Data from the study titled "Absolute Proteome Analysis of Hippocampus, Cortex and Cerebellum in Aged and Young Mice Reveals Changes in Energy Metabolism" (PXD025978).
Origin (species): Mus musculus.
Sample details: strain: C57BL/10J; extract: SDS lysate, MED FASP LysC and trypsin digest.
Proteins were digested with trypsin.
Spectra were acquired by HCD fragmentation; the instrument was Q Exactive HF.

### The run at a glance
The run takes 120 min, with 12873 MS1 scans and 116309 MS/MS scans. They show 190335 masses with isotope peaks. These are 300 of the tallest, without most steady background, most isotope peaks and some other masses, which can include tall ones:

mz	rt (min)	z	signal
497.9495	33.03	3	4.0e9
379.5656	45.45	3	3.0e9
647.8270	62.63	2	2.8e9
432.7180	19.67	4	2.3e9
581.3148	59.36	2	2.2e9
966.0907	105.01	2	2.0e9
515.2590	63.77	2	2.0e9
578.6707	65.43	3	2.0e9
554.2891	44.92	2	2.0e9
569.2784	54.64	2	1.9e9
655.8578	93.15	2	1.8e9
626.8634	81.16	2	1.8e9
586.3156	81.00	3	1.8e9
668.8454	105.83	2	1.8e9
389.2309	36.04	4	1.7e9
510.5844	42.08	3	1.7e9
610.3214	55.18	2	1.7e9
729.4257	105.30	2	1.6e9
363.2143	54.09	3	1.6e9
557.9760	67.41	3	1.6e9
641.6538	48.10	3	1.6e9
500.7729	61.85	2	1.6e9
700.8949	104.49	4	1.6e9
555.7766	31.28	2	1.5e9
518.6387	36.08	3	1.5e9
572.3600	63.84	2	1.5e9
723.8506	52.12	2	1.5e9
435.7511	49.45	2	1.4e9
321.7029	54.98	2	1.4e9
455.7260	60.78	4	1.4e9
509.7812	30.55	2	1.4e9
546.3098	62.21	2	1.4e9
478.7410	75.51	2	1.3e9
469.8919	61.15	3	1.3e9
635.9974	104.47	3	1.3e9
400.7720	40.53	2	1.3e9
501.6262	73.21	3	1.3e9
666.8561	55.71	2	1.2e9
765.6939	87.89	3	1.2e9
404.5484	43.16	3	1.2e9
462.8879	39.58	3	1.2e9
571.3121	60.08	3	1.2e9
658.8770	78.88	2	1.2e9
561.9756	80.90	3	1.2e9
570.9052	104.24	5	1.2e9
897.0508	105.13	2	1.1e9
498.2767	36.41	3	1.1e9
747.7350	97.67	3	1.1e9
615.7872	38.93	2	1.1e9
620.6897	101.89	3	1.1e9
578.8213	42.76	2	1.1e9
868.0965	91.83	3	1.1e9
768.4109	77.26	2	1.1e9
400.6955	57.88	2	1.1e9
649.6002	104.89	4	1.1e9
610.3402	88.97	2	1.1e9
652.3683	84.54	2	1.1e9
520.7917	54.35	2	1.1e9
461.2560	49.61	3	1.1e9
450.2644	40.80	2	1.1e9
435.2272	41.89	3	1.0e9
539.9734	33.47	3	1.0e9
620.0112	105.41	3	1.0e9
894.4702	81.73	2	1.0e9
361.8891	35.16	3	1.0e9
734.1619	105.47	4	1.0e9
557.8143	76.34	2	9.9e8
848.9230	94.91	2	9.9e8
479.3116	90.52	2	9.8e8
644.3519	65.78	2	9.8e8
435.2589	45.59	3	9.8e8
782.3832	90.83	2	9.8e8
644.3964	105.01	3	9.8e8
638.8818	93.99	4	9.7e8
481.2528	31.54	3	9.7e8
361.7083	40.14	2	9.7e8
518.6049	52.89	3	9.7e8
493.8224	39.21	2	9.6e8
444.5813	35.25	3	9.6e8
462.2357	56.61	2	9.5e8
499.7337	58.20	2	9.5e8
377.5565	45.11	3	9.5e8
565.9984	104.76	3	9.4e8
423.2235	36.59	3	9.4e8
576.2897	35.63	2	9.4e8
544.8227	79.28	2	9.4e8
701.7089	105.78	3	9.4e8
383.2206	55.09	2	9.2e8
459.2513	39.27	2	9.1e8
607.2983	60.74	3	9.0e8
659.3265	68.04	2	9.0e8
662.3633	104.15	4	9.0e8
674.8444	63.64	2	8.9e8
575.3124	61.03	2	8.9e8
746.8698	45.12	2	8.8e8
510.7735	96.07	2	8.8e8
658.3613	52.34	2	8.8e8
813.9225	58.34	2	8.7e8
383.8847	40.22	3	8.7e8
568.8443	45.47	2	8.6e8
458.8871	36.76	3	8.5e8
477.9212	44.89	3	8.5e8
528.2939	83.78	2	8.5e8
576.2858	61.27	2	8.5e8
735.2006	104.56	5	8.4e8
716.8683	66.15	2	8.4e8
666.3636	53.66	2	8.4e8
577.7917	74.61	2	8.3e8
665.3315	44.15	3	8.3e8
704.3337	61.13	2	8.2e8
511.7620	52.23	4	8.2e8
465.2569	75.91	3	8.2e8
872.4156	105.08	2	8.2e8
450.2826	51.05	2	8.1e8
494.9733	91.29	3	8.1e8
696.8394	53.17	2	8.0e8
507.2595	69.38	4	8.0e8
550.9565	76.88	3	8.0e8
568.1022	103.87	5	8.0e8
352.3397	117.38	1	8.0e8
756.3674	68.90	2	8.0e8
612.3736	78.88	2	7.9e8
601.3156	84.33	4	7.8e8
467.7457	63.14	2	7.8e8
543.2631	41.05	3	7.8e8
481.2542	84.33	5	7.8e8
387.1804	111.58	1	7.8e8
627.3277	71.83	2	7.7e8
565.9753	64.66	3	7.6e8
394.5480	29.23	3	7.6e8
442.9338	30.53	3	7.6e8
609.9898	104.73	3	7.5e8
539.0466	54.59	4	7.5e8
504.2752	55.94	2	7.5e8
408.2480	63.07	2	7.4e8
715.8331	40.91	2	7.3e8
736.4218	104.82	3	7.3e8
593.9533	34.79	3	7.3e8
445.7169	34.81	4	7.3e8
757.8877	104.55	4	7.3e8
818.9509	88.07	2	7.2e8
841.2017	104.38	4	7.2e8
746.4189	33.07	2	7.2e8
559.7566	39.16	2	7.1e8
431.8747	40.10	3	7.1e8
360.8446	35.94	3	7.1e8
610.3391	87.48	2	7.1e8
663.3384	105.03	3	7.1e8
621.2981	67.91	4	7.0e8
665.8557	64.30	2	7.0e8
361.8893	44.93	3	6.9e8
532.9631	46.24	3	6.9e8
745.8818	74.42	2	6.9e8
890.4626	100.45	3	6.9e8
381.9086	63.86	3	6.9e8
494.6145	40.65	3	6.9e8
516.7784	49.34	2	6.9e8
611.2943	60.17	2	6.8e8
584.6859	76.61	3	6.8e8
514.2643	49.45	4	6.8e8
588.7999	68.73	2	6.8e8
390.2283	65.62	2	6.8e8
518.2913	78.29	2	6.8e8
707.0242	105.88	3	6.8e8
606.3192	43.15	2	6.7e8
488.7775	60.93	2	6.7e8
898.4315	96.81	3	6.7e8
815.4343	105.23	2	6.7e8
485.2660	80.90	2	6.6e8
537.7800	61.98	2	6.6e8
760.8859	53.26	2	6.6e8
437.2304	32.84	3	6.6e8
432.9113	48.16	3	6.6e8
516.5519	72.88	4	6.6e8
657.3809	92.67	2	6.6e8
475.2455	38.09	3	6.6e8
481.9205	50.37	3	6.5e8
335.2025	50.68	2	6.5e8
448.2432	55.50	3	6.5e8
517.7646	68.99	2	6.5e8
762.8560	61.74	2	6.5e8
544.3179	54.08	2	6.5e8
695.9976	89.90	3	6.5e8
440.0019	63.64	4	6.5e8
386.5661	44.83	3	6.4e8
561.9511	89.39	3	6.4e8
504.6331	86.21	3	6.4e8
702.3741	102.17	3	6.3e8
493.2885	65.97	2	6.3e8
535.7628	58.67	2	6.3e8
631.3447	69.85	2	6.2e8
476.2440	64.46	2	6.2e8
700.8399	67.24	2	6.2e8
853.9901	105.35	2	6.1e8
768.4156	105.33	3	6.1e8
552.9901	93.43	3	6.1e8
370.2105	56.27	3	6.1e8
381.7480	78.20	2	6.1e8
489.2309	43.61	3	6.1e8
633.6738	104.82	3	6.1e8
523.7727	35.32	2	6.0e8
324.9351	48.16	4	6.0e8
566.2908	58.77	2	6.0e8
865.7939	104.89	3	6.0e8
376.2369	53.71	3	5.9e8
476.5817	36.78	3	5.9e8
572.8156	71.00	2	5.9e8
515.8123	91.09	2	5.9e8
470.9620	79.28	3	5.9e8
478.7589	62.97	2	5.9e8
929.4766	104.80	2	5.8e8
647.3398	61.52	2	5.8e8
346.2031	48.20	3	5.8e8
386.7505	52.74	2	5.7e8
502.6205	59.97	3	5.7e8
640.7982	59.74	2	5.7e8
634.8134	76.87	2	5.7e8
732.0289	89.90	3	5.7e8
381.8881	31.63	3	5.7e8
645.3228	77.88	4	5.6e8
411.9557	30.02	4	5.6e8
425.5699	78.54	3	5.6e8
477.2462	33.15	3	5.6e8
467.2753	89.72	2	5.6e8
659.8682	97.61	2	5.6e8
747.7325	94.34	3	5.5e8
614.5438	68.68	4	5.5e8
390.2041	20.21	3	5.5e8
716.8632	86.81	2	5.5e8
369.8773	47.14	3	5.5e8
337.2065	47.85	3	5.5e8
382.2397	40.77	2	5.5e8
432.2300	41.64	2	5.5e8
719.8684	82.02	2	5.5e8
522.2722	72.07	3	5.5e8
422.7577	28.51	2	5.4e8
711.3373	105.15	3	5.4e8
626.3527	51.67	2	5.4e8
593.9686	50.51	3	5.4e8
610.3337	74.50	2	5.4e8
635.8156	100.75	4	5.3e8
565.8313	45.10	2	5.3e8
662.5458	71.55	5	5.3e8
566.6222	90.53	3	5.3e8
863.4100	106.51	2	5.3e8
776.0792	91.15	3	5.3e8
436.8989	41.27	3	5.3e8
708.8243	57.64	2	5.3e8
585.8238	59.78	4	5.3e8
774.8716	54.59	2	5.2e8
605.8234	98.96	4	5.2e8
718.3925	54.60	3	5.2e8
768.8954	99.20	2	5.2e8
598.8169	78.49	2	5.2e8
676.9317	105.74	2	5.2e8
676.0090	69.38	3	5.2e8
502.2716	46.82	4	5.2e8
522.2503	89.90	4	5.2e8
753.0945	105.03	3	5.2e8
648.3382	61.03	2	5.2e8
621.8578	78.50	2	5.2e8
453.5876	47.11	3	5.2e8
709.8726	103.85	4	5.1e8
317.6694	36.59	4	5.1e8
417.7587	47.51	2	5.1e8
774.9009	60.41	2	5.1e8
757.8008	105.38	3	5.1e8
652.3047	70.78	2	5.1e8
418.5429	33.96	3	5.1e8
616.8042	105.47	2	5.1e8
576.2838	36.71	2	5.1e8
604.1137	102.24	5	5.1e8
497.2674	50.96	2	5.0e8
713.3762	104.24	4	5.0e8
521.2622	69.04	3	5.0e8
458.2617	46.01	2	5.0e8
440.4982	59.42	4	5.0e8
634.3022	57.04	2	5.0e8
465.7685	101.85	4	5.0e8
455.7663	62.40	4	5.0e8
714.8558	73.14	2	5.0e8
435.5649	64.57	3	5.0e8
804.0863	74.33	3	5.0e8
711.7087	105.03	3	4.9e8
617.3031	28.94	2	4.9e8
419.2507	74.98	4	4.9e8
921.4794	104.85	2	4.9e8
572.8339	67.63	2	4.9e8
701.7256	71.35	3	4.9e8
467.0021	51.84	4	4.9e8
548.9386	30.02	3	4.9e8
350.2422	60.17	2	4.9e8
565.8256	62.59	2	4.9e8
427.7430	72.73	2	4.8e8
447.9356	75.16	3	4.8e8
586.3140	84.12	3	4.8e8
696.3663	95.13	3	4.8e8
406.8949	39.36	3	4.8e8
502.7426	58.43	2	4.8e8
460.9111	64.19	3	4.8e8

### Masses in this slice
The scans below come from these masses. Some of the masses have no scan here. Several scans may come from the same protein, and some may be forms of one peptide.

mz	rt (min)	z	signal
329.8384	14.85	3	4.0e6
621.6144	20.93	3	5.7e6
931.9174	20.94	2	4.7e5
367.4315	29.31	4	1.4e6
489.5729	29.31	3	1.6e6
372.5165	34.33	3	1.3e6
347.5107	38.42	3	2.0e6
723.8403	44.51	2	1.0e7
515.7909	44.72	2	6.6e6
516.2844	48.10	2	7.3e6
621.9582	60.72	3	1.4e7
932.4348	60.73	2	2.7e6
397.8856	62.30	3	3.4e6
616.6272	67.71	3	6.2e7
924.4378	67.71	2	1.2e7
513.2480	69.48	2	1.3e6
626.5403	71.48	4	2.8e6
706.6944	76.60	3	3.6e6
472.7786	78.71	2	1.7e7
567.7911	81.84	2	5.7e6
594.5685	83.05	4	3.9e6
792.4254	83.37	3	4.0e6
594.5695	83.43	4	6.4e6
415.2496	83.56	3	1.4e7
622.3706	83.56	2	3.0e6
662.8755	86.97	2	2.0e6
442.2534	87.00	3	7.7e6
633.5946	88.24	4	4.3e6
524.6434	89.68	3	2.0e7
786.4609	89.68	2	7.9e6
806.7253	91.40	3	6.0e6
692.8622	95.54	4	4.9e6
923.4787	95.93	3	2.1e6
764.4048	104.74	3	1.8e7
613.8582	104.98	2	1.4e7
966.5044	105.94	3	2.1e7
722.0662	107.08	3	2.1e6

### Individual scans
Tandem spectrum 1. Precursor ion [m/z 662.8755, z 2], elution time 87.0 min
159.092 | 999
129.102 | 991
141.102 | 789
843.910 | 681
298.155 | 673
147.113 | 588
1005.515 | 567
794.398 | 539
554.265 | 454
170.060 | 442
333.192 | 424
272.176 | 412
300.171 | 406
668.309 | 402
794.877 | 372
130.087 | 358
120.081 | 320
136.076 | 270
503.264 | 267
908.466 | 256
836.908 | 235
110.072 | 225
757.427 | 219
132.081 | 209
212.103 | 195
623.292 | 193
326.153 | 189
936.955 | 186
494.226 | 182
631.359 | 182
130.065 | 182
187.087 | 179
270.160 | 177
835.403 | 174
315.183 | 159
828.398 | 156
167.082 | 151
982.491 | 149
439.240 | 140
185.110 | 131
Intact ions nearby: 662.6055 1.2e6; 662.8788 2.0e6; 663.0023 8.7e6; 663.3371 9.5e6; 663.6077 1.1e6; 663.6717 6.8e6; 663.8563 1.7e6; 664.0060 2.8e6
What each peak is:
  147.113 y1
  757.427 y6
  333.192 b6++
  129.102 y1-H2O
  130.087 y1-NH3
  439.240 y7-NH3++
  110.072 imm. H
  120.081 imm. F
  159.092 imm. W
Ranked matches:
  GLLFHPEWVVK (fair)

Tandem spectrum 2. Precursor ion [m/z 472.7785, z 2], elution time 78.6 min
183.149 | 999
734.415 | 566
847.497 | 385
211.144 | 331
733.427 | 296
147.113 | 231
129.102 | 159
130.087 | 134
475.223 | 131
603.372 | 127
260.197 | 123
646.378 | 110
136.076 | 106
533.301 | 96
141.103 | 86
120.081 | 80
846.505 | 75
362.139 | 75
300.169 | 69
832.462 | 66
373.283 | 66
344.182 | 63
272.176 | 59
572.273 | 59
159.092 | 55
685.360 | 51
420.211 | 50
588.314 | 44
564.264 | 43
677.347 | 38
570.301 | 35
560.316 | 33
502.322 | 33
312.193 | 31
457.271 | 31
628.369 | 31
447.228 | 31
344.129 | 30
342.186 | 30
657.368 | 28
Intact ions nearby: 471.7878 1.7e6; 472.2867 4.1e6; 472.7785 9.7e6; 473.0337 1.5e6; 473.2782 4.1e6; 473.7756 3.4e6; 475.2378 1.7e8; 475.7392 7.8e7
What each peak is:
  147.113 y1
  260.197 y2
  373.283 y3
  502.322 y4
  603.372 y5
  734.415 y6
  847.497 y7
  211.144 b2
  342.186 b3
  572.273 b5
  685.360 b6
  129.102 y1-H2O
  130.087 y1-NH3
  183.149 a2
  657.368 a6
  344.129 internal MTE-H2O
  344.182 internal TEL
  362.139 internal MTE
  475.223 internal LMTE
Ranked matches:
  PLMTELLK (firm)

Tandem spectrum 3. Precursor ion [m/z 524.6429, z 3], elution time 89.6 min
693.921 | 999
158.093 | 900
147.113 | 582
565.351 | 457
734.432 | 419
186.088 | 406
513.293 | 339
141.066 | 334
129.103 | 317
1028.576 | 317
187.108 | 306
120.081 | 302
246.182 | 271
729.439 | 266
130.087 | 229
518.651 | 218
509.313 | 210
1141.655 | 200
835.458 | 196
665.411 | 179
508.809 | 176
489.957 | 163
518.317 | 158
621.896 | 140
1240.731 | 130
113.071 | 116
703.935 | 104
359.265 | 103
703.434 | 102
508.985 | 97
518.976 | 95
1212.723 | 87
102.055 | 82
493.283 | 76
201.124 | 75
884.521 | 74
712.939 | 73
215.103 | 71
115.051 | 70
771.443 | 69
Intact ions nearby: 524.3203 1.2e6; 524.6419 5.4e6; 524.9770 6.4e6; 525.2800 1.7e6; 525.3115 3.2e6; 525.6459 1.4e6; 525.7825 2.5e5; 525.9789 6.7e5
What each peak is:
  147.113 y1
  246.182 y2
  359.265 y3
  508.809 y9++
  565.351 y10++
  621.896 y11++
  665.411 y12++
  693.921 y13++
  729.439 y14++
  186.088 b2
  129.103 y1-H2O
  130.087 y1-NH3
  158.093 a2
  201.124 internal SL
  102.055 imm. E
  509.313 y9++ M+1
Ranked matches:
  NAGSLLTRSLAEIVK (firm)

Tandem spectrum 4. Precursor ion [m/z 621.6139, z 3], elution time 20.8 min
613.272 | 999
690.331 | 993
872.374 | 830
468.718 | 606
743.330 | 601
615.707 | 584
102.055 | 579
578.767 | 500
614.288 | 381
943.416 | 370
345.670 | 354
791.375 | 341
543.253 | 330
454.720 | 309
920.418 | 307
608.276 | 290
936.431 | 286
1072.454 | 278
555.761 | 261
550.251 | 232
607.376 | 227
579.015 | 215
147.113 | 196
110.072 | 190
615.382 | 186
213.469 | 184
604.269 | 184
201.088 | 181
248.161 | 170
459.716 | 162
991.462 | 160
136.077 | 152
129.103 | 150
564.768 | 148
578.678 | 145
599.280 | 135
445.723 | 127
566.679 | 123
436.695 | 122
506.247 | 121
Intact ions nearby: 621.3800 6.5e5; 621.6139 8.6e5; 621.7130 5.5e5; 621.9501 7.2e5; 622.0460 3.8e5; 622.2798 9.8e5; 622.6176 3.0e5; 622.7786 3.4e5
What each peak is:
  147.113 y1
  506.247 y4
  690.331 y6
  345.670 y6++
  791.375 y7
  920.418 y8
  991.462 y9
  543.253 b4
  614.288 b5
  743.330 b6
  872.374 b7
  436.695 b7++
  943.416 b8
  1072.454 b9
  129.103 y1-H2O
  201.088 internal EA
  102.055 imm. E
Ranked matches:
  REQEAEEAETPSTEEK (firm)

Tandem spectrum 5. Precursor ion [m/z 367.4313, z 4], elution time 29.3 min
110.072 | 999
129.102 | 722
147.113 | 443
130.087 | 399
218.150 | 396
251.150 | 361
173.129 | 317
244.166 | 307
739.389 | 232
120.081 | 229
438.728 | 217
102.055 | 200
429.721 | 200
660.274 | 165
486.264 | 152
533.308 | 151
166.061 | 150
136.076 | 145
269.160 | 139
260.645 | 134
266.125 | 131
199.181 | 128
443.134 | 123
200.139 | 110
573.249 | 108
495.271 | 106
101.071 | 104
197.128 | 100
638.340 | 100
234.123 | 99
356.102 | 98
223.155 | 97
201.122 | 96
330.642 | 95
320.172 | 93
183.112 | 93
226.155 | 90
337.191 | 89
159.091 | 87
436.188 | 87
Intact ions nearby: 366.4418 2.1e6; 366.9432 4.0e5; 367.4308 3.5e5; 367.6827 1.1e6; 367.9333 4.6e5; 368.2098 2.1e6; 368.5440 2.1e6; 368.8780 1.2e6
What each peak is:
  147.113 y1
  218.150 y2
  436.188 y4
  573.249 y5
  660.274 y6
  330.642 y6++
  201.122 b2
  129.102 y1-H2O
  130.087 y1-NH3
  200.139 y2-H2O
  183.112 b2-H2O
  320.172 b3-H2O
  438.728 b8-H2O++
  173.129 a2
  223.155 internal LH-CO
  251.150 internal LH
  266.125 internal HQ
  356.102 internal HCD
  443.134 internal SHCD
  101.071 imm. Q
  102.055 imm. E
  110.072 imm. H
Ranked matches:
  SLHQVEISHCDAK (firm)

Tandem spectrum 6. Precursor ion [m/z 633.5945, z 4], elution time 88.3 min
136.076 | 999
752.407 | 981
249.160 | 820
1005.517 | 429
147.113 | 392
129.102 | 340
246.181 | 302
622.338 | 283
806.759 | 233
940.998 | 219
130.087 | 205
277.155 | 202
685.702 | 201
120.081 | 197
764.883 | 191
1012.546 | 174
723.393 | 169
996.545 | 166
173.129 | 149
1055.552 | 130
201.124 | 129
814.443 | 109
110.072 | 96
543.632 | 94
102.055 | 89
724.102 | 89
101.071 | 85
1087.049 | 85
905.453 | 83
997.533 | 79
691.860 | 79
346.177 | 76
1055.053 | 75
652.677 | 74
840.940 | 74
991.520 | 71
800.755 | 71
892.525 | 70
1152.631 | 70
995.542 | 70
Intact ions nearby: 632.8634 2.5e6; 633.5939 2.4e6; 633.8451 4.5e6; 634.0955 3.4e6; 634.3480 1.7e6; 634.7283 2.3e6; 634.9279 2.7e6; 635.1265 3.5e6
What each peak is:
  147.113 y1
  246.181 y2
  622.338 y10++
  814.443 y13++
  652.677 y16+++
  685.702 y17+++
  723.393 y18+++
  752.407 y19+++
  806.759 y20+++
  277.155 b2
  129.102 y1-H2O
  130.087 y1-NH3
  346.177 b3-H2O
  1012.546 b17-H2O++
  249.160 a2
  173.129 internal SL-CO
  201.124 internal SL
  101.071 imm. Q
  102.055 imm. E
  136.076 imm. Y
Ranked matches:
  LYSLVNVDLRDNRIEQLDEVK (good)

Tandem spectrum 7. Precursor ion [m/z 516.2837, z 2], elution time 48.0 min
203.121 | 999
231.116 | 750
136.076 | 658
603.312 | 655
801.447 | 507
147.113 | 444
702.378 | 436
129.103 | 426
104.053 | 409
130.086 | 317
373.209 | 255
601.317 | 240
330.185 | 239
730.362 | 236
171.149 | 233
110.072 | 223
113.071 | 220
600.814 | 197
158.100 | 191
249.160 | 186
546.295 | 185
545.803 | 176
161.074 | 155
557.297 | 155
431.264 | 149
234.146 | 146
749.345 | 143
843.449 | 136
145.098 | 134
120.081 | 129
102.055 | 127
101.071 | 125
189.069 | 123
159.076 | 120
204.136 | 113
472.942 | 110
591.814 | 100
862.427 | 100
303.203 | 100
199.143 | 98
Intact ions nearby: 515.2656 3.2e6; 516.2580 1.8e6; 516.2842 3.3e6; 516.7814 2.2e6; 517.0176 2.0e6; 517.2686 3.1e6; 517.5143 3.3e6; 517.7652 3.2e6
What each peak is:
  147.113 y1
  204.136 y2
  303.203 y3
  431.264 y5
  546.295 y6
  603.312 y7
  702.378 y8
  801.447 y9
  231.116 b2
  330.185 b3
  129.103 y1-H2O
  130.086 y1-NH3
  203.121 a2
  171.149 internal VV-CO
  199.143 internal VV
  104.053 imm. M
Ranked matches:
  MVVVGN(+0.98)GAVGK (firm)

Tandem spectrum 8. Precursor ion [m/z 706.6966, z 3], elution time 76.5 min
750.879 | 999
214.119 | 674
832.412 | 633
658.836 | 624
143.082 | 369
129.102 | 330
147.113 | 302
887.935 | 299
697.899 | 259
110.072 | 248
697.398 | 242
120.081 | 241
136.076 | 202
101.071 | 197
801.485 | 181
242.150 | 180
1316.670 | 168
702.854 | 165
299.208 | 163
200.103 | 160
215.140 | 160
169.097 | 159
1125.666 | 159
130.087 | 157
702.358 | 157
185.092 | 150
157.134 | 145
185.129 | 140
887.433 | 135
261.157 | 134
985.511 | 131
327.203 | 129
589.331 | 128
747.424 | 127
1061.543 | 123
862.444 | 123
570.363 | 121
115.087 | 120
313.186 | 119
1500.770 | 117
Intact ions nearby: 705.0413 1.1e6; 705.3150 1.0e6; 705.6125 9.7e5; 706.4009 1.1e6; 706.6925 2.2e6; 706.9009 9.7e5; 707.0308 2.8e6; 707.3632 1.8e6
What each peak is:
  147.113 y1
  747.424 y6
  862.444 y7
  1061.543 y9
  1316.670 y12
  658.836 y12++
  702.358 y13++
  750.879 y14++
  832.412 y15++
  143.082 b2
  214.119 b3
  327.203 b4
  129.102 y1-H2O
  130.087 y1-NH3
  887.433 y16-H2O++
  887.935 y16-NH3++
  115.087 a2
  299.208 a4
  157.134 internal AL-CO
  185.092 internal PS
  185.129 internal AL
  200.103 internal AQ
  242.150 internal LQ
  313.186 internal ALQ
  101.071 imm. Q
  136.076 imm. Y
  702.854 y13++ M+1
Ranked matches:
  AAALQYPSPSAAQDMVDRVK (firm)

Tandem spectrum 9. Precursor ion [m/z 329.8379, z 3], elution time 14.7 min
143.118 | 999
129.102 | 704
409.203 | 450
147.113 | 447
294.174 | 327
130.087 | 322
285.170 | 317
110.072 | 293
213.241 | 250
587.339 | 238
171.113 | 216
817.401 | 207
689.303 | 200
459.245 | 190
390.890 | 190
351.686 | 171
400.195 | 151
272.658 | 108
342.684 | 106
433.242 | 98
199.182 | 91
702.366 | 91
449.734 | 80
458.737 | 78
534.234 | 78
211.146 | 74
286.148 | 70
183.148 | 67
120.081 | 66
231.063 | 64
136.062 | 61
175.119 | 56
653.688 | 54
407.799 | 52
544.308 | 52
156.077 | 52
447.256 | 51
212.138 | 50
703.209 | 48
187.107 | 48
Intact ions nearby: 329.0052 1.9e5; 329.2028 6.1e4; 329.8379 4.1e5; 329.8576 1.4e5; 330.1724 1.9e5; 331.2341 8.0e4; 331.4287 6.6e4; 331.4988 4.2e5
What each peak is:
  147.113 y1
  587.339 y4
  294.174 y4++
  702.366 y5
  351.686 y5++
  817.401 y6
  409.203 y6++
  458.737 y7++
  171.113 b2
  129.102 y1-H2O
  130.087 y1-NH3
  342.684 y5-H2O++
  400.195 y6-H2O++
  449.734 y7-H2O++
  143.118 a2
  231.063 internal DD
  534.234 internal DDFR
  110.072 imm. H
  120.081 imm. F
Ranked matches:
  AVDDFRHK (firm)

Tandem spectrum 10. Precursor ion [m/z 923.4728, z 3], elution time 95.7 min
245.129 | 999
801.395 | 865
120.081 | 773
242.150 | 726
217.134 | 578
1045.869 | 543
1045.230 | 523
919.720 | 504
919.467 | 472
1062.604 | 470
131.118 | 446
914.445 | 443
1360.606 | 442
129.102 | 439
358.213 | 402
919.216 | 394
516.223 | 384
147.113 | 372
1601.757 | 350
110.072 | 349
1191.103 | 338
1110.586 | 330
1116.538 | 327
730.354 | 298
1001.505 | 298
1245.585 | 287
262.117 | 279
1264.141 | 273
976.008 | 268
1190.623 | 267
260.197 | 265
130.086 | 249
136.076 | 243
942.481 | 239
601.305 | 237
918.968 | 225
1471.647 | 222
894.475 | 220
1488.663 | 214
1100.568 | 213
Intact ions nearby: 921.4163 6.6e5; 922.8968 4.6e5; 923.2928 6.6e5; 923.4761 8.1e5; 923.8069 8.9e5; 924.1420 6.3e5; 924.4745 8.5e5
What each peak is:
  147.113 y1
  260.197 y2
  1062.604 y9
  894.475 y15++
  976.008 y16++
  1264.141 y21++
  242.150 b2
  129.102 y1-H2O
  130.086 y1-NH3
  358.213 internal LFP
  110.072 imm. H
  120.081 imm. F
  136.076 imm. Y
Ranked matches:
  LQFSNDIYSTYNLFPPRHLSDIK (good)

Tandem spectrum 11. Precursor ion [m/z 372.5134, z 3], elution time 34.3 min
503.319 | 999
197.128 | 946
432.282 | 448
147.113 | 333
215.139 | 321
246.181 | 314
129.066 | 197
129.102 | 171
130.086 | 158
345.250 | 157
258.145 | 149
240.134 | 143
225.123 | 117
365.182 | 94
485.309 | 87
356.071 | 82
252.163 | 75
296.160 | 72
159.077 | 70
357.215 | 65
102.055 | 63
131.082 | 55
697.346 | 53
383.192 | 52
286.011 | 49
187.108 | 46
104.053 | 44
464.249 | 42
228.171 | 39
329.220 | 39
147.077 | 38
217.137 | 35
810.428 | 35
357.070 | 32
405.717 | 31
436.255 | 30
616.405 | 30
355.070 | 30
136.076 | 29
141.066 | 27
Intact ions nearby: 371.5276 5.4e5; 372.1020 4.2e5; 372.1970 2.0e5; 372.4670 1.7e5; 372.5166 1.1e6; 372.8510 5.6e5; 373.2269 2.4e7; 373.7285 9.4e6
What each peak is:
  147.113 y1
  697.346 y5
  810.428 y6
  405.717 y6++
  129.102 y1-H2O
  130.086 y1-NH3
  147.077 a2
  104.053 imm. M
  136.076 imm. Y
Ranked matches:
  SSMIQRYCK (good)

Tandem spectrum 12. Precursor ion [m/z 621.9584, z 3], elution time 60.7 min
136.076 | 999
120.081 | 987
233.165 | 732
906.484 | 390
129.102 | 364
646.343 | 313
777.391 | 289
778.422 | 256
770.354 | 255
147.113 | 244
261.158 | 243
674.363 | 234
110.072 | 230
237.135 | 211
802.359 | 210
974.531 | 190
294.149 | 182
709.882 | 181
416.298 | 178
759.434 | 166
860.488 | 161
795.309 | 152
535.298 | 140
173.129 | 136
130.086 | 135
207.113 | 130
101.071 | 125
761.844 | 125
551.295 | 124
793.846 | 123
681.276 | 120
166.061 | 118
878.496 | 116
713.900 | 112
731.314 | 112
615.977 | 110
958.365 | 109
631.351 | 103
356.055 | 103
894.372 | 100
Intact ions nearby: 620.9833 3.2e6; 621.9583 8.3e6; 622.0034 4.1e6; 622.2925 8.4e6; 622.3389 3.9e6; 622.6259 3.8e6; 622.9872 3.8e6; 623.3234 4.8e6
What each peak is:
  147.113 y1
  294.149 y2
  681.276 y5
  795.309 y6
  958.365 y7
  802.359 y12++
  261.158 b2
  631.351 b5
  778.422 b6
  906.484 b7
  129.102 y1-H2O
  130.086 y1-NH3
  731.314 y6-CH4SO
  770.354 y12-CH4SO++
  793.846 y12-NH3++
  233.165 a2
  101.071 imm. Q
  120.081 imm. F
  136.076 imm. Y
Ranked matches:
  FIVRDFQYNEEEM(+15.99)K (firm)

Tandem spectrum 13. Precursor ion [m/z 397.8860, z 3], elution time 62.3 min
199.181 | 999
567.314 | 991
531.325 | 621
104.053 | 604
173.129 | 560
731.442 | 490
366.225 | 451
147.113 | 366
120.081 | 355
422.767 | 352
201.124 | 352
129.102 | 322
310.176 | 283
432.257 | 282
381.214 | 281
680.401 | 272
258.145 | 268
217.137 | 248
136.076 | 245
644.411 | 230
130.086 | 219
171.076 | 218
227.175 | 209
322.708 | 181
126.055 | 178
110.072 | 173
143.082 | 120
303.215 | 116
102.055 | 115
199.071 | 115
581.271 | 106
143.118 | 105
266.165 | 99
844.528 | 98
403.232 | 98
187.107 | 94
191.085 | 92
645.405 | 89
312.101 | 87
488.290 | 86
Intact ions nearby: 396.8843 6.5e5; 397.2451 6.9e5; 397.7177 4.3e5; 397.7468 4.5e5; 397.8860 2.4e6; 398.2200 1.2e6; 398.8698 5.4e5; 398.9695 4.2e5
What each peak is:
  147.113 y1
  303.215 y2
  432.257 y3
  531.325 y4
  266.165 y4++
  644.411 y5
  322.708 y5++
  731.442 y6
  366.225 y6++
  844.528 y7
  422.767 y7++
  488.290 y8++
  129.102 y1-H2O
  130.086 y1-NH3
  199.071 b2-H2O
  102.055 a1
  104.053 imm. M
Ranked matches:
  ESMLSLVERK (firm)

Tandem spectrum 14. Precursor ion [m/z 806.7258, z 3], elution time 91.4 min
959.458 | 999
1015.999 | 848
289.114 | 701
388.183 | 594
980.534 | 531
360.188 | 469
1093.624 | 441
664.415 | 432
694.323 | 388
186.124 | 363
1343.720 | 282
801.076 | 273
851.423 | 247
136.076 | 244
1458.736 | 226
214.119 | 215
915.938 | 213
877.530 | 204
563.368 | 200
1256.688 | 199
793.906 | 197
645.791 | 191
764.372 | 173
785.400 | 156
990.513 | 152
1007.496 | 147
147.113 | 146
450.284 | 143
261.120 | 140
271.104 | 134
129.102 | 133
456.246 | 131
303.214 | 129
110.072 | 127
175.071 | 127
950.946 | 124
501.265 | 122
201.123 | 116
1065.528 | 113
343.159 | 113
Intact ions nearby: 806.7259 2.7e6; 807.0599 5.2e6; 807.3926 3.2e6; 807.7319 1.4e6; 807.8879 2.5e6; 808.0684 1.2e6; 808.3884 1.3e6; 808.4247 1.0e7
What each peak is:
  147.113 y1
  303.214 y2
  450.284 y3
  563.368 y4
  664.415 y5
  877.530 y7
  980.534 y8
  1093.624 y9
  1256.688 y10
  1343.720 y11
  1458.736 y12
  793.906 y13++
  851.423 y14++
  915.938 y15++
  959.458 y16++
  1015.999 y17++
  1065.528 y18++
  175.071 b2
  289.114 b3
  388.183 b4
  501.265 b5
  129.102 y1-H2O
  785.400 y13-NH3++
  950.946 y16-NH3++
  1007.496 y17-NH3++
  271.104 b3-H2O
  261.120 a3
  360.188 a4
  186.124 internal NV-CO
  201.123 internal LS
  214.119 internal NV
  136.076 imm. Y
Ranked matches:
  SSNVLSEDQDSYLCNVTLFRK (firm)

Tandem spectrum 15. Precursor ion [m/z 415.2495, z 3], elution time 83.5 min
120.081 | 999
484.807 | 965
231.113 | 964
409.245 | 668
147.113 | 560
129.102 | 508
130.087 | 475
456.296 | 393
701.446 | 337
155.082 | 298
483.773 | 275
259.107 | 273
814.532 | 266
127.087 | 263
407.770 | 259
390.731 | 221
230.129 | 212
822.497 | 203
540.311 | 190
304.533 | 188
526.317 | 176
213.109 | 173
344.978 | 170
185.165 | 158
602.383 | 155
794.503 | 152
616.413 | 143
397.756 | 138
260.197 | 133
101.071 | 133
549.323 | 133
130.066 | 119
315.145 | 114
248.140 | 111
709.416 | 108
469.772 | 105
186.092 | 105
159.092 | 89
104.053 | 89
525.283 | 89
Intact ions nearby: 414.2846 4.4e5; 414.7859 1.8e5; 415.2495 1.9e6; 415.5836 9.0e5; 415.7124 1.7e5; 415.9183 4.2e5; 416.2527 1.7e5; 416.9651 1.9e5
What each peak is:
  147.113 y1
  260.197 y2
  602.383 y4
  701.446 y5
  814.532 y6
  407.770 y6++
  456.296 y7++
  304.533 y7+++
  484.807 y8++
  549.323 b9++
  129.102 y1-H2O
  130.087 y1-NH3
  259.107 b2-NH3
  315.145 b3-H2O
  525.283 b5-H2O
  390.731 b7-H2O++
  483.773 b8-H2O++
  540.311 b9-H2O++
  101.071 a1
  248.140 a2
  409.245 parent-H2O+++
  127.087 internal GP-CO
  155.082 internal GP
  120.081 imm. F
  159.092 imm. W
Ranked matches:
  QFGPLVRWLK (firm)

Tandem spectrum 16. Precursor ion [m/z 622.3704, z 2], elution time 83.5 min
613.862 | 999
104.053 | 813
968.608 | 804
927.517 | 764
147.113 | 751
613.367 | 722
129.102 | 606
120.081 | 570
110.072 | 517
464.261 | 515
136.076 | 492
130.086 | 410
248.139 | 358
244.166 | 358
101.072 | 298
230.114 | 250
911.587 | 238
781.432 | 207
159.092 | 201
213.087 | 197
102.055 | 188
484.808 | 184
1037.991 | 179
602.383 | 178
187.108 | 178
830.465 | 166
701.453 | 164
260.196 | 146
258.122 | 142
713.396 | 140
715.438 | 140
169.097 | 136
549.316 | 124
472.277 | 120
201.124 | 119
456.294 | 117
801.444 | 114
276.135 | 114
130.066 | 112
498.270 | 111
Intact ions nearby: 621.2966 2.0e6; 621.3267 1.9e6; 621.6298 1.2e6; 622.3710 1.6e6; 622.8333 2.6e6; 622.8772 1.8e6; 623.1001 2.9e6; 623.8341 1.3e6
Same neutral mass as scan 15, at another charge and at about the same time. Shared peaks include scan 15's b9++, y1, y2, y4, y5, y7++ and y8++.
What each peak is:
  147.113 y1
  260.196 y2
  602.383 y4
  701.453 y5
  911.587 y7
  456.294 y7++
  968.608 y8
  484.808 y8++
  276.135 b2
  549.316 b9++
  129.102 y1-H2O
  130.086 y1-NH3
  258.122 b2-H2O
  781.432 b7-NH3
  101.072 a1
  248.139 a2
  613.367 parent-H2O++
  613.862 parent-NH3++
  120.081 imm. F
  159.092 imm. W
Ranked matches:
  QFGPLVRWLK (firm)

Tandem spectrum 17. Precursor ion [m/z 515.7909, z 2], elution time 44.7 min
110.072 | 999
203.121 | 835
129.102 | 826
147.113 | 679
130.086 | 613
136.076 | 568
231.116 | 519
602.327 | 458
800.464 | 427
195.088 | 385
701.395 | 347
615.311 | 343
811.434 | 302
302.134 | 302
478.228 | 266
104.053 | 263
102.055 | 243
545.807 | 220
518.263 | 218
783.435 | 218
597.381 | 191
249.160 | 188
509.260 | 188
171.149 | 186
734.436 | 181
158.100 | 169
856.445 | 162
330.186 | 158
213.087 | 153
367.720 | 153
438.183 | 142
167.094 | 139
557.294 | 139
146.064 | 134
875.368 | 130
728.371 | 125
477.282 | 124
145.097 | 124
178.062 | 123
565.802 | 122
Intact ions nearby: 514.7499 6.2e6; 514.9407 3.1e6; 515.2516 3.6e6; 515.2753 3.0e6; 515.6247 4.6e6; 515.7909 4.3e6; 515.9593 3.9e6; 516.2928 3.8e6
Against scan 7, the neutral mass is about 0.99 Da lighter. Shared peaks include scan 7's b2, b3 and y1. Moved by the same mass: that scan's y7 to 602.327, y8 to 701.395, y9 to 800.464.
What each peak is:
  147.113 y1
  602.327 y7
  701.395 y8
  800.464 y9
  231.116 b2
  330.186 b3
  728.371 b8
  129.102 y1-H2O
  130.086 y1-NH3
  783.435 y9-NH3
  203.121 a2
  104.053 imm. M
Ranked matches:
  MVVVGNGAVGK (firm)

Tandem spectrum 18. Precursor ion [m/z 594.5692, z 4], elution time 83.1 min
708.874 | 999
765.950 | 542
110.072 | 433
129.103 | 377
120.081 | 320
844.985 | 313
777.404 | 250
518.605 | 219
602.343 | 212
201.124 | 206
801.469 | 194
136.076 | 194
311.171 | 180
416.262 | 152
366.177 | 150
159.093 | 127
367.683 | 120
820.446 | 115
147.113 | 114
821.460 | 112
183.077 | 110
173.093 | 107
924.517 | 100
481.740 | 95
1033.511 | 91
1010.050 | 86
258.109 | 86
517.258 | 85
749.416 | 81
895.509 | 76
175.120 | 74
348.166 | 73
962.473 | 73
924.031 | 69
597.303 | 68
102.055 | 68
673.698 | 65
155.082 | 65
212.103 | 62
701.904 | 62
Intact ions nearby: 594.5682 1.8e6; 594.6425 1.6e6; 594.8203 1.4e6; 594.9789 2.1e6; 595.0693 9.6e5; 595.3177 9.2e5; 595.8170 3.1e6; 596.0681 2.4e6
What each peak is:
  147.113 y1
  821.460 y7
  765.950 y13++
  801.469 y14++
  844.985 y15++
  895.509 y16++
  1010.050 y19++
  673.698 y19+++
  258.109 b3
  129.103 y1-H2O
  183.077 b2-H2O
  102.055 a1
  173.093 a2
  120.081 imm. F
Ranked matches:
  EAGVGN(+0.98)GTSAPVRLPFSGFRVQK (good)

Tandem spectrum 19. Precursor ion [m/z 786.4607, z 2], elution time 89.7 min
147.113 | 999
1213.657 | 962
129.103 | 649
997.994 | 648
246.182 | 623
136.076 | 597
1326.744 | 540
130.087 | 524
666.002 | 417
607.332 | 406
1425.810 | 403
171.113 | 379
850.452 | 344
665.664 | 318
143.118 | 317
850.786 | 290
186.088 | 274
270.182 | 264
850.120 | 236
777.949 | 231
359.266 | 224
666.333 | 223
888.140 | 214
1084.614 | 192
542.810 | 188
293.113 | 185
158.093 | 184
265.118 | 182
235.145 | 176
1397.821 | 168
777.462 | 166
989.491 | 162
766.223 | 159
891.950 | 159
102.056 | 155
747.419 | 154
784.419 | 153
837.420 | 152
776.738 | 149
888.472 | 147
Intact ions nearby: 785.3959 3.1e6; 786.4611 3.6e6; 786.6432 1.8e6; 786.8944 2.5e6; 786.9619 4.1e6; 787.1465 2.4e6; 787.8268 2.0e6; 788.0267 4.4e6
Same neutral mass as scan 3, in a different charge state and at about the same time. Recurring here: that scan's b2, y1, y2 and y3.
What each peak is:
  147.113 y1
  246.182 y2
  359.266 y3
  186.088 b2
  1084.614 b11
  542.810 b11++
  1213.657 b12
  607.332 b12++
  1326.744 b13
  1425.810 b14
  129.103 y1-H2O
  130.087 y1-NH3
  158.093 a2
  1397.821 a14
  777.462 parent-H2O++
  777.949 parent-NH3++
  102.056 imm. E
Ranked matches:
  NAGSLLTRSLAEIVK (good)

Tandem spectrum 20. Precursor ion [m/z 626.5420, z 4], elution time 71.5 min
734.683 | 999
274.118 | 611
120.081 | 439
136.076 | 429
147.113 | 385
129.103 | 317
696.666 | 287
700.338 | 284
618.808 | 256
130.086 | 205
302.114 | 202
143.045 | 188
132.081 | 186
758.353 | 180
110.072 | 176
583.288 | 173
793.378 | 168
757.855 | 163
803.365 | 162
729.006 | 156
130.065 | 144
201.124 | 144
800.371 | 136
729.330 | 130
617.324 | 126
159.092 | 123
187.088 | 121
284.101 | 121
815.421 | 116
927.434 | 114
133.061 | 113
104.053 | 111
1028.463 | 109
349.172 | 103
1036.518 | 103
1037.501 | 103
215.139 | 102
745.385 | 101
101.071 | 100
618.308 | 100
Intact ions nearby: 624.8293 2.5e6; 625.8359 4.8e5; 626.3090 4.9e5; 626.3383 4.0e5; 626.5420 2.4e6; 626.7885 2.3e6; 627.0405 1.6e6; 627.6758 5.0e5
What each peak is:
  147.113 y1
  349.172 y3
  583.288 y10++
  618.808 y11++
  700.338 y12++
  757.855 y13++
  793.378 y14++
  696.666 y19+++
  734.683 y20+++
  302.114 b2
  129.103 y1-H2O
  130.086 y1-NH3
  284.101 b2-H2O
  274.118 a2
  104.053 imm. M
  120.081 imm. F
  136.076 imm. Y
  159.092 imm. W
  758.353 y13++ M+1
Ranked matches:
  DWNGRTSTADYAMFRVGPESDK (good)

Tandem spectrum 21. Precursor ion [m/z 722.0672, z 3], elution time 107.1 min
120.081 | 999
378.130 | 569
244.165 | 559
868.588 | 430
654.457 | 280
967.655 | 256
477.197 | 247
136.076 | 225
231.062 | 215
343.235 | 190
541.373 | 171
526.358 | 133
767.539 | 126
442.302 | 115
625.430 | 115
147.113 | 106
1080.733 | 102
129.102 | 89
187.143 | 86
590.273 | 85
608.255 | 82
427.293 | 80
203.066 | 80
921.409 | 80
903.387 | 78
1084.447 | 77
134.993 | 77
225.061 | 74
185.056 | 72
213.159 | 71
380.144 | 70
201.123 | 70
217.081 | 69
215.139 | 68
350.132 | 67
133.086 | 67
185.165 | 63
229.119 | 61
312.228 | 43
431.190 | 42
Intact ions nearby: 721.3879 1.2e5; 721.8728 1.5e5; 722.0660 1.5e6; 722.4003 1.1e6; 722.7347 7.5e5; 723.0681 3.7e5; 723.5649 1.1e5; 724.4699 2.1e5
What each peak is:
  147.113 y1
  244.165 y2
  343.235 y3
  442.302 y4
  541.373 y5
  654.457 y6
  767.539 y7
  868.588 y8
  967.655 y9
  1080.733 y10
  231.062 b2
  378.130 b3
  477.197 b4
  1084.447 b9
  129.102 y1-H2O
  203.066 a2
  350.132 a3
  185.165 internal VL-CO
  187.143 internal TL-CO
  201.123 internal VT
  213.159 internal VL
  215.139 internal TL
  217.081 internal SE
  229.119 internal LD
  312.228 internal LVV
  380.144 internal SEY
  427.293 internal LVTL
  120.081 imm. F
  136.076 imm. Y
Ranked matches:
  DDFVLDSEYLVTLLVVVPK (firm)

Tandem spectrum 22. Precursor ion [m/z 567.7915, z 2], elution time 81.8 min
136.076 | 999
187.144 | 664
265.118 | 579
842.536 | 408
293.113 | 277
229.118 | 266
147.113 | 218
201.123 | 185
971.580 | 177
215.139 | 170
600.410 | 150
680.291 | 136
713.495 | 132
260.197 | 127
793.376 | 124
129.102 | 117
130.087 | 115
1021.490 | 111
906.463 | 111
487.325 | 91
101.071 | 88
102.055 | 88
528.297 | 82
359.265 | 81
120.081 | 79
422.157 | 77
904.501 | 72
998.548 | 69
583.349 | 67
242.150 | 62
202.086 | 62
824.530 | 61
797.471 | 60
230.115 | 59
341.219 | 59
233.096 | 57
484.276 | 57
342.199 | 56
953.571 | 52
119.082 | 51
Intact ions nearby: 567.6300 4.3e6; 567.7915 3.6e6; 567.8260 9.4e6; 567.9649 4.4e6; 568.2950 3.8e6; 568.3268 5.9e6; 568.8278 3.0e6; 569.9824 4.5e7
What each peak is:
  147.113 y1
  260.197 y2
  680.291 y6
  793.376 y7
  906.463 y8
  1021.490 y9
  229.118 b2
  342.199 b3
  129.102 y1-H2O
  130.087 y1-NH3
  201.123 a2
Ranked matches:
  IDLLDDSCIK (firm)

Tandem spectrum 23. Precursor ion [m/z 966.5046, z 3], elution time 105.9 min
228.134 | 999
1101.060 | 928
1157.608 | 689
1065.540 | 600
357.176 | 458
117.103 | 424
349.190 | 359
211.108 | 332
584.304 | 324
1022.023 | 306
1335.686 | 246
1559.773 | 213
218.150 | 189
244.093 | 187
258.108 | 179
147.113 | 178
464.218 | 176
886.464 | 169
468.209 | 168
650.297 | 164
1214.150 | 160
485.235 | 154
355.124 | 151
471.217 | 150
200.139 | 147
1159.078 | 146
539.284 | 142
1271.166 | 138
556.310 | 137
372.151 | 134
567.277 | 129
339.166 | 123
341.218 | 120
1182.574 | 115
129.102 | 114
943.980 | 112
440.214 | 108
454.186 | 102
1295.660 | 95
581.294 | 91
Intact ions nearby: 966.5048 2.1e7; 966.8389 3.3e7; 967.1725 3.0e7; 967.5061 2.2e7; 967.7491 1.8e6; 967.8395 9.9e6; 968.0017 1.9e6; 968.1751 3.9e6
What each peak is:
  147.113 y1
  218.150 y2
  349.190 y3
  464.218 y4
  650.297 y5
  1182.574 y9
  1295.660 y10
  1559.773 y12
  886.464 y14++
  943.980 y15++
  1022.023 y17++
  1065.540 y18++
  1101.060 y19++
  1157.608 y20++
  1214.150 y21++
  1271.166 y22++
  1335.686 y23++
  228.134 b2
  357.176 b3
  471.217 b4
  584.304 b5
  129.102 y1-H2O
  211.108 b2-NH3
  339.166 b3-H2O
  567.277 b5-NH3
  200.139 a2
  556.310 a5
  244.093 internal EN
  258.108 internal QE
  341.218 internal NLL
  372.151 internal QEN
  485.235 internal QENL
Ranked matches:
  VQENLLASGVDLVTYITRFQWDMAK (firm)

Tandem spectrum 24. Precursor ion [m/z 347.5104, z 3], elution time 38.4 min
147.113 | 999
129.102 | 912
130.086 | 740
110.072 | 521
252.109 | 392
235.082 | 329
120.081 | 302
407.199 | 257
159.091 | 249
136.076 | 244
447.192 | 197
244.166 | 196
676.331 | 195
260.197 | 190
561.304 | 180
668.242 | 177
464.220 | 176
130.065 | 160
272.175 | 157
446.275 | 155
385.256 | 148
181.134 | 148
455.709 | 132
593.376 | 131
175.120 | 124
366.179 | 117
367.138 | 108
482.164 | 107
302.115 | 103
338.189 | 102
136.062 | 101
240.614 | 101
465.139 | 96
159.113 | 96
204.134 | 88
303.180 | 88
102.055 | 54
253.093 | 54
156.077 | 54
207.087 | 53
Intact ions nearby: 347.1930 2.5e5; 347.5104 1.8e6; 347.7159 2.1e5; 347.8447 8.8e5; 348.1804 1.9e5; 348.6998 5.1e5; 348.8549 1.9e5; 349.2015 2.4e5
What each peak is:
  147.113 y1
  260.197 y2
  446.275 y3
  561.304 y4
  676.331 y5
  407.199 y6++
  464.220 y7++
  240.614 b4++
  129.102 y1-H2O
  130.086 y1-NH3
  455.709 y7-NH3++
  252.109 internal NH
  253.093 internal HN(+0.98)
  302.115 internal DW
  367.138 internal NHN(+0.98)
  482.164 internal NHN(+0.98)D
  110.072 imm. H
  159.091 imm. W
Ranked matches:
  LNHN(+0.98)DWIK (good)

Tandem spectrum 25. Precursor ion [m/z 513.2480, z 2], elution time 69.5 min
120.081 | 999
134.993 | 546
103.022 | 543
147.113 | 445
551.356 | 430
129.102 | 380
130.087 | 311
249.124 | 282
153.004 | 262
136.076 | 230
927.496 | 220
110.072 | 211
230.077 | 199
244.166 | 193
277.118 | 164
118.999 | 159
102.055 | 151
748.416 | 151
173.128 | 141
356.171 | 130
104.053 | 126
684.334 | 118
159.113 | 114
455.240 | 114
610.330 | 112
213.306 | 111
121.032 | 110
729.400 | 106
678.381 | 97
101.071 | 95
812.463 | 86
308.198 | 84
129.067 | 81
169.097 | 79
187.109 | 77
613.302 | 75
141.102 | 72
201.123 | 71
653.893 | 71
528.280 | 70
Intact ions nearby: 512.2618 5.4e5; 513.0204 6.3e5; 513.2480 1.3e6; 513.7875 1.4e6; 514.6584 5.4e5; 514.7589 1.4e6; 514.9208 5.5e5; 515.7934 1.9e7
What each peak is: no assignments
Ranked matches: no reliable match

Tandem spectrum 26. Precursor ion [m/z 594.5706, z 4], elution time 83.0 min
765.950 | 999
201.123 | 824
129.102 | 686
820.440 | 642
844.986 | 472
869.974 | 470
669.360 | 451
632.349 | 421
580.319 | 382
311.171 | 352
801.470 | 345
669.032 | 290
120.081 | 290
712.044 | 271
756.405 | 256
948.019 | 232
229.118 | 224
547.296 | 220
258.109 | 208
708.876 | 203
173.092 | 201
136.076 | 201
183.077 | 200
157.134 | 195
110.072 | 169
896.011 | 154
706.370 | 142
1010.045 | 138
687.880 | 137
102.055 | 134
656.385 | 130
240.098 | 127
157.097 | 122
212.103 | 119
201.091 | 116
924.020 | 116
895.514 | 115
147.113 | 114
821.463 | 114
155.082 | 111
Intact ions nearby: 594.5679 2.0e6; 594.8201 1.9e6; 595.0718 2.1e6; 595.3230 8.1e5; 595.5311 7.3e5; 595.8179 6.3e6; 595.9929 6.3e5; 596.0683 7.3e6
Same precursor as scan 18 and at about the same time. The peaks in common include that scan's b3, y1, y7, y13++, y14++, y15++, y16++ and y19++.
What each peak is:
  147.113 y1
  821.463 y7
  765.950 y13++
  801.470 y14++
  844.986 y15++
  895.514 y16++
  924.020 y17++
  1010.045 y19++
  258.109 b3
  129.102 y1-H2O
  183.077 b2-H2O
  240.098 b3-H2O
  102.055 a1
  173.092 a2
  120.081 imm. F
  896.011 y16++ M+1
Ranked matches:
  EAGVGN(+0.98)GTSAPVRLPFSGFRVQK (good)

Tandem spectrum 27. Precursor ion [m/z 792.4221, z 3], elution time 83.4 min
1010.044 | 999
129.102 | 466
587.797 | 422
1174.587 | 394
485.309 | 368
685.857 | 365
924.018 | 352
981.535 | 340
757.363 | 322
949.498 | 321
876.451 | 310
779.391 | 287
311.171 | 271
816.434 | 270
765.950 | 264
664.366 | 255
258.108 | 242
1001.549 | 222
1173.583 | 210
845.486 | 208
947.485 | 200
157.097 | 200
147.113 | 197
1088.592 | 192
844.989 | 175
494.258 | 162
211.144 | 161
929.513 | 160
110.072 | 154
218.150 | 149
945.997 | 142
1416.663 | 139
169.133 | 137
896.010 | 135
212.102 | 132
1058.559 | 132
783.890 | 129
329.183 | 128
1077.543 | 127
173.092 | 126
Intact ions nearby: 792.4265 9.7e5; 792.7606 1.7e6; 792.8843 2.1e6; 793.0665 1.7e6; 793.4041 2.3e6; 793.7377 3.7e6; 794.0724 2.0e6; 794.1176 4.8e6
The same neutral mass as scan 18, in a different charge state and at about the same time. Shared peaks include that scan's b3, y1, y13++, y15++ and y19++.
What each peak is:
  147.113 y1
  765.950 y13++
  844.989 y15++
  924.018 y17++
  981.535 y18++
  1010.044 y19++
  258.108 b3
  129.102 y1-H2O
  173.092 a2
  845.486 y15++ M+1
Ranked matches:
  EAGVGN(+0.98)GTSAPVRLPFSGFRVQK (good)

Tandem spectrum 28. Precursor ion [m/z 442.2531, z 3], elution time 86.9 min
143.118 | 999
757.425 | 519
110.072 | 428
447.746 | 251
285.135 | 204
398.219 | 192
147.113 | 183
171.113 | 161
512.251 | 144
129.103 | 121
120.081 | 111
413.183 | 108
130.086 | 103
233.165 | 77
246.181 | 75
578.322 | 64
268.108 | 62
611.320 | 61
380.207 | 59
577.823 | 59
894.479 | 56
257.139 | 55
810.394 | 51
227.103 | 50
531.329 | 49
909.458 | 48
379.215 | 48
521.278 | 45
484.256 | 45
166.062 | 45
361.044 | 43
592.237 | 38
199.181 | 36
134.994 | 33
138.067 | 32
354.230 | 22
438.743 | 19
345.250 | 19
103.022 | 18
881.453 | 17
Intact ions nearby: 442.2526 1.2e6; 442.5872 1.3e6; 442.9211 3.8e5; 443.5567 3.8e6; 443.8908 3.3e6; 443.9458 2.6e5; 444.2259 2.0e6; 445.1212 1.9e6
What each peak is:
  147.113 y1
  246.181 y2
  345.250 y3
  531.329 y4
  757.425 y6
  379.215 y6++
  894.479 y7
  447.746 y7++
  521.278 y8++
  577.823 y9++
  171.113 b2
  129.103 y1-H2O
  130.086 y1-NH3
  438.743 y7-H2O++
  143.118 a2
  227.103 internal PE
  257.139 internal FH-CO
  285.135 internal FH
  398.219 internal LFH
  413.183 internal PEW
  512.251 internal PEWV
  611.320 internal PEWVV
  110.072 imm. H
  120.081 imm. F
  578.322 y9++ M+1
Ranked matches:
  GLLFHPEWVVK (firm)

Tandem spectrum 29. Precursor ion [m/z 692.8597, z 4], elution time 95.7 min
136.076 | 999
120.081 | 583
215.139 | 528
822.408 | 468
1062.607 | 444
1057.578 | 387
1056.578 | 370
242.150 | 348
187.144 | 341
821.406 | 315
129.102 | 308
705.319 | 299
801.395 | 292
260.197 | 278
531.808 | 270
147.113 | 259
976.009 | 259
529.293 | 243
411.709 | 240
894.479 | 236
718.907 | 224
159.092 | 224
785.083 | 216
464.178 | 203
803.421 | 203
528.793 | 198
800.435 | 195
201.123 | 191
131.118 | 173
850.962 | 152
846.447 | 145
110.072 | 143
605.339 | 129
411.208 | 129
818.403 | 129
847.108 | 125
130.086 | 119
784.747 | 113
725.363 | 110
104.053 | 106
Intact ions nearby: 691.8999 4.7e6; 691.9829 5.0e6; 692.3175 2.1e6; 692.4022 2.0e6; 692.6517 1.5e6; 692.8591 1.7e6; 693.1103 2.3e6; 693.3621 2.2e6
Same neutral mass as scan 10, in a different charge state and at about the same time. Shared peaks include scan 10's b2, y1, y2, y9, y15++ and y16++.
What each peak is:
  147.113 y1
  260.197 y2
  1062.607 y9
  531.808 y9++
  605.339 y10++
  718.907 y12++
  800.435 y13++
  850.962 y14++
  894.479 y15++
  976.009 y16++
  242.150 b2
  705.319 b6
  818.403 b7
  129.102 y1-H2O
  130.086 y1-NH3
  201.123 internal LS
  464.178 internal FSND
  110.072 imm. H
  120.081 imm. F
  136.076 imm. Y
Ranked matches:
  LQFSNDIYSTYNLFPPRHLSDIK (firm)

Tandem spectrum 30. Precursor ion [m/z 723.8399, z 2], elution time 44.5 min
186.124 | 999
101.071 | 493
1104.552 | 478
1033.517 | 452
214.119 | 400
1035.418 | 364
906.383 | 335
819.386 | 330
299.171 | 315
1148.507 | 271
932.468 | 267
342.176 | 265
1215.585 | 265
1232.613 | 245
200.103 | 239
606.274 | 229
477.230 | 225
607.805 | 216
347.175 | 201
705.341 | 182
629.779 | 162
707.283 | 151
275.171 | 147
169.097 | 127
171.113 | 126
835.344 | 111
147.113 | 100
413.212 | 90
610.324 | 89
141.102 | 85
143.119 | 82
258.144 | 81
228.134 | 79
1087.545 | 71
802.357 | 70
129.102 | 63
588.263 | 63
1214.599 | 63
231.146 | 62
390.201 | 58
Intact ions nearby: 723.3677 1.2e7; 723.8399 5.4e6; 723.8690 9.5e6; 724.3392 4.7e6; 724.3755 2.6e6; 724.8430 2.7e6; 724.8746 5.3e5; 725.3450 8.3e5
What each peak is:
  147.113 y1
  347.175 y3
  707.283 y6
  835.344 y7
  906.383 y8
  1035.418 y9
  1148.507 y10
  171.113 b2
  299.171 b3
  129.102 y1-H2O
  629.779 y11-H2O++
  143.119 a2
  101.071 imm. Q
Ranked matches:
  VAQLEAQCQEPCK (firm)
Another precursor seems to contribute: NVQATLNVESDQK (2+, m/z 723.37): b2 214.119, y2 275.171, b3 342.176, y3 390.201, b4 413.212, y4 477.230, y5 606.274, y6 705.341, y7 819.386, y8 932.468, y9 1033.517, y10 1104.552, y11 1232.613

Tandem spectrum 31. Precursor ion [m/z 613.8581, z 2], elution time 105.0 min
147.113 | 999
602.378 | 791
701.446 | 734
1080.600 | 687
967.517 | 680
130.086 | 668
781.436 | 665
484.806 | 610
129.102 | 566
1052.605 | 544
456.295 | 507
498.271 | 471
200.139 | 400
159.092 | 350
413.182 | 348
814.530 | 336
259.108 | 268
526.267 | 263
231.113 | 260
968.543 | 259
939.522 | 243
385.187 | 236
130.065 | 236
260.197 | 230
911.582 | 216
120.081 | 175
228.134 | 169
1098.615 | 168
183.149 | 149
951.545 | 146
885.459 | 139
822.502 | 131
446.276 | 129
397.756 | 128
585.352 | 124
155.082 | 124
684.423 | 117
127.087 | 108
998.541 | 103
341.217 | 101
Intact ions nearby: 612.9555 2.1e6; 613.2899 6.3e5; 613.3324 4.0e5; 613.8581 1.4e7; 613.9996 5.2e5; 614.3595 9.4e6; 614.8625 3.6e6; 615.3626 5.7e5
Compared with scan 16, this peptide measures about 17.02 Da lighter. Shared peaks include that scan's y1, y2, y4, y5, y7, y7++ and y8++. Moved by the same mass: that scan's b2 to 259.108.
What each peak is:
  147.113 y1
  260.197 y2
  446.276 y3
  602.378 y4
  701.446 y5
  814.530 y6
  911.582 y7
  456.295 y7++
  484.806 y8++
  259.108 b2
  413.182 b4
  526.267 b5
  781.436 b7
  967.517 b8
  1080.600 b9
  129.102 y1-H2O
  130.086 y1-NH3
  585.352 y4-NH3
  684.423 y5-NH3
  231.113 a2
  385.187 a4
  498.271 a5
  939.522 a8
  1052.605 a9
  127.087 internal GP-CO
  155.082 internal GP
  120.081 imm. F
  159.092 imm. W
Ranked matches:
  (-17.03)-QFGPLVRWLK (firm)

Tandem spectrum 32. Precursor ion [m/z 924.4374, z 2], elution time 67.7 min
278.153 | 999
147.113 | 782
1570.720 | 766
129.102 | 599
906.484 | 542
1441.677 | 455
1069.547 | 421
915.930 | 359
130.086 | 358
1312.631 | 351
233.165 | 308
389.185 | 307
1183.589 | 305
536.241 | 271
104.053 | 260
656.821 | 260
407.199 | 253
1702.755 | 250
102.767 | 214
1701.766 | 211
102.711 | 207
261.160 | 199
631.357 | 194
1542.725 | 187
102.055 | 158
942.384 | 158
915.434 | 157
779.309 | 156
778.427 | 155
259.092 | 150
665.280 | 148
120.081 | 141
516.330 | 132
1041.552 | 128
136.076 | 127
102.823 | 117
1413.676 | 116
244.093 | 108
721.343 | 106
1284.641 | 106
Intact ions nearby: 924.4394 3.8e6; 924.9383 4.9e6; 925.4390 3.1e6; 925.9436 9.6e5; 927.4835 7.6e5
Compared with scan 12, this peptide measures about 15.99 Da lighter. Shared peaks include that scan's b2, b5, b6, b7 and y1. Moved by the same mass: that scan's y2 to 278.153, y5 to 665.280, y7 to 942.384.
What each peak is:
  147.113 y1
  278.153 y2
  407.199 y3
  536.241 y4
  665.280 y5
  942.384 y7
  261.160 b2
  516.330 b4
  631.357 b5
  778.427 b6
  906.484 b7
  1069.547 b8
  1183.589 b9
  1312.631 b10
  656.821 b10++
  1441.677 b11
  721.343 b11++
  1570.720 b12
  1701.766 b13
  129.102 y1-H2O
  130.086 y1-NH3
  389.185 y3-H2O
  233.165 a2
  1041.552 a8
  1284.641 a10
  1413.676 a11
  1542.725 a12
  915.434 parent-H2O++
  915.930 parent-NH3++
  244.093 internal NE
  259.092 internal EE
  102.055 imm. E
  104.053 imm. M
  120.081 imm. F
  136.076 imm. Y
Ranked matches:
  FIVRDFQYNEEEMK (firm)

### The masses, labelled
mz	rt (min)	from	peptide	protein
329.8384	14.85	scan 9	AVDDFRHK	Atp6v1c1
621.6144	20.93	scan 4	REQEAEEAETPSTEEK	Dcps
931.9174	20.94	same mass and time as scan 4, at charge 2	REQEAEEAETPSTEEK	Dcps
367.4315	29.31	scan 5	SLHQVEISHCDAK	Nisch
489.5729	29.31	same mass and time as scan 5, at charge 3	SLHQVEISHCDAK	Nisch
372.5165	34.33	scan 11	SSMIQRYCK	Rab23
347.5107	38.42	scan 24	LNHN(+0.98)DWIK	Atp6v1c1
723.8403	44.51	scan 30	VAQLEAQCQEPCK	Fgg
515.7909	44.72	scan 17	MVVVGNGAVGK	Rab23
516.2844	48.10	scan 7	MVVVGN(+0.98)GAVGK	Rab23
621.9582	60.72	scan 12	FIVRDFQYNEEEM(+15.99)K	Atp6v1c1
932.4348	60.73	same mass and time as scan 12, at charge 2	FIVRDFQYNEEEM(+15.99)K	Atp6v1c1
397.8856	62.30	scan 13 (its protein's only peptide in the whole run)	ESMLSLVERK	Rit2 (rests on one peptide)
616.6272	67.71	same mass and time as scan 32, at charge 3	FIVRDFQYNEEEMK	Atp6v1c1
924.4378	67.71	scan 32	FIVRDFQYNEEEMK	Atp6v1c1
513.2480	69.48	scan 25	unknown	-
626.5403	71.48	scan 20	DWNGRTSTADYAMFRVGPESDK	Fgg
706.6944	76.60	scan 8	AAALQYPSPSAAQDMVDRVK	Bcar1
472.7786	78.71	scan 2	PLMTELLK	Tnpo2 (or a close relative)
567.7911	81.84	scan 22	IDLLDDSCIK	Rab23
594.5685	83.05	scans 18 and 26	EAGVGN(+0.98)GTSAPVRLPFSGFRVQK	Dcps
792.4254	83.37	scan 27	EAGVGN(+0.98)GTSAPVRLPFSGFRVQK	Dcps
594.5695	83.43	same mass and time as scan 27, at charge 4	EAGVGN(+0.98)GTSAPVRLPFSGFRVQK	Dcps
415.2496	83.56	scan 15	QFGPLVRWLK	Atp6v1c1
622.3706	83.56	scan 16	QFGPLVRWLK	Atp6v1c1
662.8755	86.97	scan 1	GLLFHPEWVVK (uncertain)	Tnpo2, if the peptide is right
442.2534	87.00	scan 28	GLLFHPEWVVK	Tnpo2
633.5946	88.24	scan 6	LYSLVNVDLRDNRIEQLDEVK	Nisch
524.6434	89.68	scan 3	NAGSLLTRSLAEIVK	Atp6v1c1
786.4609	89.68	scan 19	NAGSLLTRSLAEIVK	Atp6v1c1
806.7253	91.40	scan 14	SSNVLSEDQDSYLCNVTLFRK	Atp6v1c1
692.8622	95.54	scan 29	LQFSNDIYSTYNLFPPRHLSDIK	Dcps
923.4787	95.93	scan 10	LQFSNDIYSTYNLFPPRHLSDIK	Dcps
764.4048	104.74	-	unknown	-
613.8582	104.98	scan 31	(-17.03)-QFGPLVRWLK	Atp6v1c1
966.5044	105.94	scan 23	VQENLLASGVDLVTYITRFQWDMAK	Atp6v1c1
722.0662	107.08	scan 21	DDFVLDSEYLVTLLVVVPK	Atp6v1c1

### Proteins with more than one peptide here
- Scans 2 and 28: 2 peptides of Transportin-2 (Tnpo2, Q99LG2). These scans cover residues 401-411 and 477-484 of its 887 residues. 1 of the peptides could also come from a close relative. Scan 1 may belong here too.
- Scans 3, 9, 12, 14, 15, 16, 19, 21, 23, 24, 31 and 32: 8 peptides of V-type proton ATPase subunit C 1 (Atp6v1c1, Q9Z1G3). These scans cover residues 87-111, 157-171, 173-199, 212-240, 246-259 and 275-284 of its 382 residues.
- Scans 4, 10, 18, 26, 27 and 29: 3 peptides of m7GpppX diphosphatase (Dcps, Q9DAR7). These scans cover residues 12-50 and 105-127 of its 338 residues.
- Scans 5 and 6: 2 peptides of Nischarin (Nisch, Q80TM9). These scans cover residues 219-231 and 378-398 of its 1593 residues.
- Scans 7, 11, 17 and 22: 3 peptides of Ras-related protein Rab-23 (Rab23, P35288). These scans cover residues 12-31 and 123-132 of its 237 residues.
- Scans 20 and 30: 2 peptides of Fibrinogen gamma chain (Fgg, Q8VCM7). These scans cover residues 153-165 and 277-298 of its 436 residues.